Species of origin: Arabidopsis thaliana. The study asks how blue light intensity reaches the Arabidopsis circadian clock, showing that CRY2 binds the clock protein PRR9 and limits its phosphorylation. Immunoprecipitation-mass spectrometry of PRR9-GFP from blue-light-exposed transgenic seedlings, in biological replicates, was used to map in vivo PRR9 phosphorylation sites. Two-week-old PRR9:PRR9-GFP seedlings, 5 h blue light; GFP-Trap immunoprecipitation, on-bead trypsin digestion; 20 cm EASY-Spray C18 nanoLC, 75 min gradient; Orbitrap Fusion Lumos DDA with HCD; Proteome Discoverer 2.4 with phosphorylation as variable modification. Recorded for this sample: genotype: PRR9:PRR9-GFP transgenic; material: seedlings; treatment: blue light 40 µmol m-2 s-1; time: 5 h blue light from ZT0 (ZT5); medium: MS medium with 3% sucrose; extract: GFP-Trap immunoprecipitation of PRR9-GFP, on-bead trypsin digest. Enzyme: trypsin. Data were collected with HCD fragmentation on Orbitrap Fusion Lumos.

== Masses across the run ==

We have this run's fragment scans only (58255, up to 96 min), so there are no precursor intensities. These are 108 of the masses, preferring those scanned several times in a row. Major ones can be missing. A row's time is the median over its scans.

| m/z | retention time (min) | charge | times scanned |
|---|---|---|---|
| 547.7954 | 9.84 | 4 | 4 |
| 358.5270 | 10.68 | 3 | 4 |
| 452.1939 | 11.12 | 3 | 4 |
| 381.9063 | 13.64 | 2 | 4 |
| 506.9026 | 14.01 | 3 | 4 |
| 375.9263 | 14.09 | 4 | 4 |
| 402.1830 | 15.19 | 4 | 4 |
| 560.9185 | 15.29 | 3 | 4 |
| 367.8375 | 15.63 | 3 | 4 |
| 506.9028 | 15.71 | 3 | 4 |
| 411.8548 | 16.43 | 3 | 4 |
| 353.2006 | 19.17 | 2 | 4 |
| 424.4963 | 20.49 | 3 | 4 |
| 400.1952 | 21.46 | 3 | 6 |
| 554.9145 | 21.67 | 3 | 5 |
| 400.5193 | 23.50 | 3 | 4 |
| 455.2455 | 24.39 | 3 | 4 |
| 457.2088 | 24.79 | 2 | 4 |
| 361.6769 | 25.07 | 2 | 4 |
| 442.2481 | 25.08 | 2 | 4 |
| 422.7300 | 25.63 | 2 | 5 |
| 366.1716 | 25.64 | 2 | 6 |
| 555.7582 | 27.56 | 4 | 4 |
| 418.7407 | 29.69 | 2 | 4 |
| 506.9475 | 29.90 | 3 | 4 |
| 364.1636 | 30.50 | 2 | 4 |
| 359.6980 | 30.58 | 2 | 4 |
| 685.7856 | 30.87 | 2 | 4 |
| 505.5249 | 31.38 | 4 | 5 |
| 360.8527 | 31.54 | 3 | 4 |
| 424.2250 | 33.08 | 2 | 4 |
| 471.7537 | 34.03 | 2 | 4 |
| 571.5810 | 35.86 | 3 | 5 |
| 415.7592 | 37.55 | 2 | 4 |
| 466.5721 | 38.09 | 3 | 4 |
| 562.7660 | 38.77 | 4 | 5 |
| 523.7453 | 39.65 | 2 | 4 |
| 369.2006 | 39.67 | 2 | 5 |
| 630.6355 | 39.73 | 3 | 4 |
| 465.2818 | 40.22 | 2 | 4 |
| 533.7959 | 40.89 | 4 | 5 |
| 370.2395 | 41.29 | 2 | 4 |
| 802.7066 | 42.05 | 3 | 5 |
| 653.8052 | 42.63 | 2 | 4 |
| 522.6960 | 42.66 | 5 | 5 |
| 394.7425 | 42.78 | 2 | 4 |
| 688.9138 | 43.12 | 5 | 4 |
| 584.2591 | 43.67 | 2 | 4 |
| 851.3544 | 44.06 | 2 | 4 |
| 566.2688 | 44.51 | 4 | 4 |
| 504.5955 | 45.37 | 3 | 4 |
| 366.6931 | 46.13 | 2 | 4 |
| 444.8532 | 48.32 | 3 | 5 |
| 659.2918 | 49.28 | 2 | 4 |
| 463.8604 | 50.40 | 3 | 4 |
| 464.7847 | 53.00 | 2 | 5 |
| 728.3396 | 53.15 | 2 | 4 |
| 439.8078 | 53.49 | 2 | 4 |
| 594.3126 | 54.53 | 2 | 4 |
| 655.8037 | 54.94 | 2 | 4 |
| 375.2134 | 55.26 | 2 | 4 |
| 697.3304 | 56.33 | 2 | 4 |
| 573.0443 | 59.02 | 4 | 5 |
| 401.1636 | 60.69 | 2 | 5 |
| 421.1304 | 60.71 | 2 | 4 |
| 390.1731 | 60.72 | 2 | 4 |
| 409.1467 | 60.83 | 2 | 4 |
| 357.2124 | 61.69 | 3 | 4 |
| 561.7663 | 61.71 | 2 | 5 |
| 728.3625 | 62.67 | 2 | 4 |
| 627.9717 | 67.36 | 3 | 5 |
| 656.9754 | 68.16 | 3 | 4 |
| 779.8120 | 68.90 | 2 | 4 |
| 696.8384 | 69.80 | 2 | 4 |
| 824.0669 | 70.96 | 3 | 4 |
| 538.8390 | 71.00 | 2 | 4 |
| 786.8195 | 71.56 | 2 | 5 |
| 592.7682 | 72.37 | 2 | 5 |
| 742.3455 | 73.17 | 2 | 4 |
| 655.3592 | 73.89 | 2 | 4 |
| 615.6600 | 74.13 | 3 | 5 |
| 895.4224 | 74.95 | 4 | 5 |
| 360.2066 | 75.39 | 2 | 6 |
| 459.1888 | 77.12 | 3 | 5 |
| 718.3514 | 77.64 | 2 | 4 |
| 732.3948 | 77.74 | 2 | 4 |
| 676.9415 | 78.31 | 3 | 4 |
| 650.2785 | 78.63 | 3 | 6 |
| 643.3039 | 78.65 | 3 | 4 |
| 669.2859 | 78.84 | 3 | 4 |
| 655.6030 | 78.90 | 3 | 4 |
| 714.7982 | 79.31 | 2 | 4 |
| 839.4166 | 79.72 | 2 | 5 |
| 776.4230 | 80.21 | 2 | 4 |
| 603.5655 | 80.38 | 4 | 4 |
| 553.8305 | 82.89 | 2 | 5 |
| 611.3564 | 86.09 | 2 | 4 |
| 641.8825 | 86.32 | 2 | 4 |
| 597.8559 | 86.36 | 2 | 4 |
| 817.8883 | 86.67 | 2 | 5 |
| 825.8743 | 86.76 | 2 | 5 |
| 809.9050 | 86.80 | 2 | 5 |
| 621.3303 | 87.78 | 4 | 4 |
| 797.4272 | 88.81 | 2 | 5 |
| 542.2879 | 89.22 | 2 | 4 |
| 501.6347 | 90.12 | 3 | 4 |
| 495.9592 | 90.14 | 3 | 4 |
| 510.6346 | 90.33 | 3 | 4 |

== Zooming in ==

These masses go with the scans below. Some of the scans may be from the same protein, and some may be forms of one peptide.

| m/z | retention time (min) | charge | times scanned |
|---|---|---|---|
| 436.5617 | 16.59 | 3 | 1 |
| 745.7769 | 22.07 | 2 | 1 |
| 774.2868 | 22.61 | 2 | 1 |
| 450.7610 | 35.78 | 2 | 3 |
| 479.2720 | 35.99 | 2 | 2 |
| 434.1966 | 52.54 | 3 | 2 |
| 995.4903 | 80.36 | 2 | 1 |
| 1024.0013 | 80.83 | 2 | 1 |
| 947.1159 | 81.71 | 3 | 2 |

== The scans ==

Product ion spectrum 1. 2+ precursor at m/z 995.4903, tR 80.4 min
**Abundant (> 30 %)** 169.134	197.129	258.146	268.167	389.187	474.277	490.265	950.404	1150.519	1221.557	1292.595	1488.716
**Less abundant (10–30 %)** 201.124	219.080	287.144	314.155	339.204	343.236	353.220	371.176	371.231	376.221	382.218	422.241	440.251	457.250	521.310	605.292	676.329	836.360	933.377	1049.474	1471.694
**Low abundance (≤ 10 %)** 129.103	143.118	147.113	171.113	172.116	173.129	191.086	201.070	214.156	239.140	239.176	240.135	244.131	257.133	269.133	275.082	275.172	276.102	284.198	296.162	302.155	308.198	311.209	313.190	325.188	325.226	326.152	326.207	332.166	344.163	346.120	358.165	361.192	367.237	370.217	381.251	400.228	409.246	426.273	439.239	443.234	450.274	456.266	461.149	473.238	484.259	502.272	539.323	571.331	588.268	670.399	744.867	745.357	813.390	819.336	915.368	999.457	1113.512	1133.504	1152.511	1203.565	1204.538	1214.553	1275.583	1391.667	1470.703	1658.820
Assignment: MSLGLPVAATVNC(cam)ADNTGAK (0.99)
Protein: Large ribosomal subunit protein uL14x/uL14z/uL14y (RPL23A, P49690)
Identified fragments: 1488.716 y15; 950.404 y9; 258.146 y3-17; 389.187 b4; 1292.595 y13; 169.134 internal PV-28; 268.167 internal GLP; 1150.519 y11; 1221.557 y12; 197.129 internal PV; 490.265 y5; 474.277 a5; 1049.474 y10; 836.360 y8; 371.231 internal SLGL; 219.080 b2; 371.176 b4-18; 314.155 b3-18; 676.329 y7; 339.204 internal PVAA; 605.292 y6; 1471.694 y15-17; 376.221 y4; 933.377 y9-17; 440.251 internal PVAAT; 201.124 y2-17; 201.070 b2-18; 191.086 a2; 275.172 y3; 1391.667 y14; 461.149 internal NC(cam)AD; 484.259 b5-18; 171.113 internal LG; 332.166 b3; 1470.703 y15-18; 502.272 b5; 361.192 a4; 1204.538 y12-17; 744.867 y15(2+); 143.118 internal LG-28; 275.082 internal NC(cam); 473.238 y5-17; 346.120 internal NC(cam)A; 539.323 internal PVAATV; 381.251 internal LGLP; 819.336 y8-17; 367.237 internal GLPV; 147.113 y1; 129.103 y1-18; 1133.504 y11-17; 588.268 y6-17; 284.198 internal LGL; 244.131 internal AAT; 1658.820 y17

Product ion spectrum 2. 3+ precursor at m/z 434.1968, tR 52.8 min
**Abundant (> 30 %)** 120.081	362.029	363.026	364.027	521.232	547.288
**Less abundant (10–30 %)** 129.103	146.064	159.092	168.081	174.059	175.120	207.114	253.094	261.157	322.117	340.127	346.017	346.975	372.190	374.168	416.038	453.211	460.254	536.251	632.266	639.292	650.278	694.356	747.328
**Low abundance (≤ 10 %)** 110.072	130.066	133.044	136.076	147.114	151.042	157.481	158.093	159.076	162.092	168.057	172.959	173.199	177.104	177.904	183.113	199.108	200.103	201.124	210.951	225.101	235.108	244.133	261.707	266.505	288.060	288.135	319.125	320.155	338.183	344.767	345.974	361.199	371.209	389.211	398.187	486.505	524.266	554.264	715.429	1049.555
Assignment: DHSLTPEC(cam)WR (0.99)
Protein: Probable xyloglucan endotransglucosylase/hydrolase protein 32 (XTH32, Q9SJL9)
Identified fragments: 521.232 y3; 253.094 b2; 175.120 y1; 650.278 y4; 747.328 y5; 340.127 b3; 632.266 y4-18; 536.251 b5-18; 159.092 W immonium; 322.117 b3-18; 453.211 b4; 374.168 y5(2+); 361.199 y2; 225.101 a2; 338.183 internal HSL; 554.264 b5; 133.044 C(cam) immonium; 158.093 y1-17; 110.072 H immonium

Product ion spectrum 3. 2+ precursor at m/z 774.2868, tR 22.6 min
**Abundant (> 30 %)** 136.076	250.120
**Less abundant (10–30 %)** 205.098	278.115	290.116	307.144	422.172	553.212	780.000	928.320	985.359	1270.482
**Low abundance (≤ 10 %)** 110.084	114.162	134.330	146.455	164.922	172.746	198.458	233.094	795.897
Assignment: no peptide assigned

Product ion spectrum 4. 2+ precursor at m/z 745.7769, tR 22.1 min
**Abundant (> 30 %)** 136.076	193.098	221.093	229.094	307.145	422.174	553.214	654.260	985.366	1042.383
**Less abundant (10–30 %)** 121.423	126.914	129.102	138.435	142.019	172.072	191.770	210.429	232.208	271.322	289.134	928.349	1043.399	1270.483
Assignment: GYGGGGGGGGC(cam)TMDC(cam)K (0.99)
Protein: Glycine-rich protein (C24_LOCUS18769, A0A5S9XUH5)
Identified fragments: 193.098 a2; 307.145 y2; 136.076 Y immonium; 985.366 y9; 422.174 y3; 229.094 internal GGGG; 221.093 b2; 654.260 y5; 1042.383 y10; 553.214 y4; 928.349 y8; 1270.483 y14; 289.134 y2-18; 172.072 internal GGG; 129.102 y1-18

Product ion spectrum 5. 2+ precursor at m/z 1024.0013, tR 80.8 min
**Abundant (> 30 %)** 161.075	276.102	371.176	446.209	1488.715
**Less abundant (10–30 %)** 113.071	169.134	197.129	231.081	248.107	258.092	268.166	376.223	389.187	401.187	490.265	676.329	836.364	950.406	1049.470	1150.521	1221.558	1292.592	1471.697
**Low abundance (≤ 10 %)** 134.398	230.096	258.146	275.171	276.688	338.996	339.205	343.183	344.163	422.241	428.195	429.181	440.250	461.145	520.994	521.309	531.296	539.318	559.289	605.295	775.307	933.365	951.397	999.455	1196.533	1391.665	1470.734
Against scan 1, this peptide measures about 57.02 Da heavier. Recurring here: that scan's y8, y9, y10, y11, y12, y13, y14 and y15. Shifted by that mass: that scan's b2 to 276.102, b3 to 389.187, b4 to 446.209, b5 to 559.289.
Assignment: (cam)-MSLGLPVAATVNC(cam)ADNTGAK (0.65); alternatively M(cam)SLGLPVAATVNC(cam)ADNTGAK (0.05); alternatively other (0.30)
Positional isomers that this scan does not fully resolve.
Protein: Large ribosomal subunit protein uL14x/uL14z/uL14y (RPL23A, P49690), if the peptide is right
Identified fragments (best match): 446.209 b4; 161.075 a1; 1488.715 y15; 276.102 b2; 371.176 b3-18; 258.092 b2-18; 950.406 y9; 1292.592 y13; 1150.521 y11; 1221.558 y12; 490.265 y5; 836.364 y8; 1471.697 y15-17; 169.134 internal PV-28; 248.107 a2; 389.187 b3; 676.329 y7; 268.166 internal GLP; 1049.470 y10; 376.223 y4; 197.129 internal PV; 339.205 internal PVAA; 605.295 y6; 531.296 a5; 258.146 y3-17; 559.289 b5; 275.171 y3; 1391.665 y14; 539.318 internal PVAATV; 933.365 y9-17; 428.195 b4-18; 440.250 internal PVAAT; 461.145 internal NC(cam)AD

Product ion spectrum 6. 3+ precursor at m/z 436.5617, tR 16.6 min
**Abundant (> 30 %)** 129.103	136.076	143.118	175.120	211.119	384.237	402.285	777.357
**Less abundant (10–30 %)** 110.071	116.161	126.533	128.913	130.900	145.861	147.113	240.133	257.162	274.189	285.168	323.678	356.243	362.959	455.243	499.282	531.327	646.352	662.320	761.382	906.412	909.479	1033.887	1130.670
Assignment: (cam)-ARVYDDEVRK (0.70); alternatively other (0.30)
Protein: Ribulose bisphosphate carboxylase/oxygenase activase, chloroplastic (RCA, P10896), if the peptide is right
Identified fragments: 129.103 y1-18; 136.076 Y immonium; 384.237 b3; 402.285 y3; 777.357 b6; 646.352 y5; 257.162 y4-18(2+); 662.320 b5; 761.382 y6; 531.327 y4; 906.412 b7; 285.168 b2; 356.243 a3; 323.678 y5(2+); 147.113 y1

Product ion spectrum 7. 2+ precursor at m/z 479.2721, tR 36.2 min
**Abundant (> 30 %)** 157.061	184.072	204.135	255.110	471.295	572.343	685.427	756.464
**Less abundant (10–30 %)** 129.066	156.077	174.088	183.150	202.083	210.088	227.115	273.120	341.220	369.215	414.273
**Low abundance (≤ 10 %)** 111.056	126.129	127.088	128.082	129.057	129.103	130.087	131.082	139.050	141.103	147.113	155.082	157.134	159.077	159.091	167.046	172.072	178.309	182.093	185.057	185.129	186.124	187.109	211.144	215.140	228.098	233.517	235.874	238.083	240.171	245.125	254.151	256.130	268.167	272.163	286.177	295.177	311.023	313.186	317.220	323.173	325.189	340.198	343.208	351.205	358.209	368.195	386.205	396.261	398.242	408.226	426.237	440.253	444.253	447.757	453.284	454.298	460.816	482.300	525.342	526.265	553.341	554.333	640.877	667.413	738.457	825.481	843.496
Assignment: (cam)-GSAITGPIGK (0.85); alternatively other (0.15)
Protein: Large ribosomal subunit protein uL14x/uL14z/uL14y (RPL23A, P49690)
Identified fragments: 572.343 y6; 471.295 y5; 685.427 y7; 756.464 y8; 255.110 b3-18; 204.135 y2; 184.072 b2-18; 414.273 y4; 202.083 b2; 273.120 b3; 183.150 internal PI-28; 174.088 a2; 369.215 internal ITGP; 268.167 internal GPI; 157.134 internal AI-28; 843.496 y9; 256.130 internal TGP; 554.333 y6-18; 186.124 y2-18; 129.103 y1-18; 155.082 internal GP; 325.189 internal GPIG; 286.177 internal AIT; 131.082 internal SA-28; 147.113 y1; 185.129 internal AI; 317.220 y3; 159.077 internal SA; 386.205 b4; 215.140 internal IT; 667.413 y7-18; 738.457 y8-18; 211.144 internal PI; 526.265 b6-18; 358.209 a4; 396.261 y4-18; 825.481 y9-18; 130.087 y1-17; 272.163 internal SAI; 254.151 internal SAI-18; 127.088 internal GP-28; 368.195 b4-18; 245.125 a3; 187.109 y2-17

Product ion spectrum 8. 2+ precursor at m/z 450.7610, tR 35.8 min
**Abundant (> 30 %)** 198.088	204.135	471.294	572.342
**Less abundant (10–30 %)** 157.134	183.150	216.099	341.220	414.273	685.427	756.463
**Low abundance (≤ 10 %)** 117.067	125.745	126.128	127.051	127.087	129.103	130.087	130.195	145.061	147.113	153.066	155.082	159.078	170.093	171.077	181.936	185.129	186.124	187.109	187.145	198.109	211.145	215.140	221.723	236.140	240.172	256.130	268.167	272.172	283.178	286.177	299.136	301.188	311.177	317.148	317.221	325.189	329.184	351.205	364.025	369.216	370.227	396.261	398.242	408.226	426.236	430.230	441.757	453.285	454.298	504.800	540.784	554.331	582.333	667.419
Against scan 7, this peptide measures about 57.02 Da lighter. The peaks in common include scan 7's y1, y2, y3, y4, y5, y6, y7 and y8. Shifted by that mass: scan 7's b2 to 145.061, b3 to 216.099, b4 to 329.184.
Assignment: GSAITGPIGK (0.99)
Protein: Large ribosomal subunit protein uL14x/uL14z/uL14y (RPL23A, P49690)
Identified fragments: 572.342 y6; 198.088 b3-18; 471.294 y5; 204.135 y2; 685.427 y7; 157.134 internal AI-28; 414.273 y4; 216.099 b3; 183.150 internal PI-28; 756.463 y8; 145.061 b2; 256.130 internal TGP; 301.188 a4; 117.067 a2; 369.216 internal ITGP; 185.129 internal AI; 155.082 internal GP; 186.124 y2-18; 396.261 y4-18; 129.103 y1-18; 554.331 y6-18; 286.177 internal AIT; 215.140 internal IT; 268.167 internal GPI; 147.113 y1; 329.184 b4; 211.145 internal PI; 325.189 internal GPIG; 317.221 y3; 187.145 internal IT-28; 441.757 precursor-18(2+); 127.051 b2-18; 667.419 y7-18; 430.230 b5; 159.078 internal SA; 187.109 y2-17; 130.087 y1-17; 127.087 internal GP-28

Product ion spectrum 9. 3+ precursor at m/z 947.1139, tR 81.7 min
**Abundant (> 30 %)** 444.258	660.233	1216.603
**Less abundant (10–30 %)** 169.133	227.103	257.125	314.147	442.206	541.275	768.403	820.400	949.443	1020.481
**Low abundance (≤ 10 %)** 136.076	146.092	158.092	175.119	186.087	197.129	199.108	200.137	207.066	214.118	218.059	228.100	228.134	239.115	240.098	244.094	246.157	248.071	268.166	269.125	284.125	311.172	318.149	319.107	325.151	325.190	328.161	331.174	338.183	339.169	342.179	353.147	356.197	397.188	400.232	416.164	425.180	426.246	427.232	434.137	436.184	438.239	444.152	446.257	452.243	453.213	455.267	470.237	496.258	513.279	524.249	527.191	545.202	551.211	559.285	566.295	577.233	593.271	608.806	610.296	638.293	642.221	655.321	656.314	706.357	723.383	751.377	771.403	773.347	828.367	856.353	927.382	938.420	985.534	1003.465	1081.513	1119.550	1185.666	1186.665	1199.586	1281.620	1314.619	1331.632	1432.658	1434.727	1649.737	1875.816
Assignment: (cam)-GAQQVNLPVPEGC(cam)TDPVAENFDPTAR (0.70); alternatively other (0.30)
Protein: Ribulose bisphosphate carboxylase/oxygenase activase, chloroplastic (RCA, P10896), if the peptide is right
Identified fragments: 444.258 y4; 1216.603 y11; 660.233 internal PEGC(cam)TD; 1020.481 y9; 768.403 b7; 442.206 b4; 820.400 y7; 169.133 internal PV-28; 541.275 b5; 949.443 y8; 257.125 internal QQ; 314.147 b3; 227.103 internal PE; 175.119 y1; 197.129 internal PV; 655.321 b6; 186.087 b2; 1331.632 y12; 284.125 internal PEG; 427.232 y4-17; 706.357 y6; 1119.550 y10; 199.108 internal PT; 158.092 a2; 559.285 y5; 638.293 b6-17; 751.377 b7-17; 608.806 y11(2+); 938.420 y17(2+); 524.249 b5-17; 1875.816 y17; 1649.737 y15; 319.107 internal GC(cam)T; 342.179 internal QVN; 218.059 internal GC(cam); 426.246 y4-18; 513.279 a5; 228.134 internal QV; 244.094 internal EN; 470.237 internal QQVN; 268.166 internal PVA; 246.157 y2; 1199.586 y22(2+); 356.197 internal QQV; 434.137 internal GC(cam)TD; 545.202 internal PEGC(cam)T; 455.267 internal QVNL; 328.161 internal AQQ; 1003.465 y9-17; 325.190 internal NLP; 425.180 b4-17; 214.118 y4-17(2+)

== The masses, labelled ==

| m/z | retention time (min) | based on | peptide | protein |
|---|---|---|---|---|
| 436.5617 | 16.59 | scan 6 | (cam)-ARVYDDEVRK (uncertain) | RCA, if the peptide is right |
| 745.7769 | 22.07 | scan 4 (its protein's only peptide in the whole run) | GYGGGGGGGGC(cam)TMDC(cam)K | Glycine-rich protein (A0A5S9XUH5) (rests on one peptide) |
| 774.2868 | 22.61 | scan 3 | not assigned | - |
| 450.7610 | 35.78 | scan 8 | GSAITGPIGK | RPL23A |
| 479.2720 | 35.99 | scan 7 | (cam)-GSAITGPIGK | RPL23A |
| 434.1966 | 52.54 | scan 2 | DHSLTPEC(cam)WR | XTH32 |
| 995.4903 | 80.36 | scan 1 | MSLGLPVAATVNC(cam)ADNTGAK | RPL23A |
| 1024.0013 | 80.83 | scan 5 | (cam)-MSLGLPVAATVNC(cam)ADNTGAK (uncertain) | RPL23A, if the peptide is right |
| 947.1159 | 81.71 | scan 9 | (cam)-GAQQVNLPVPEGC(cam)TDPVAENFDPTAR (uncertain) | RCA, if the peptide is right |

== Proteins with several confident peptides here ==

- Scans 1, 7 and 8: 2 peptides of Large ribosomal subunit protein uL14x/uL14z/uL14y (RPL23A, P49690). These scans cover residues 16-35 and 114-123 of its 140 residues. Scan 5 may belong here too.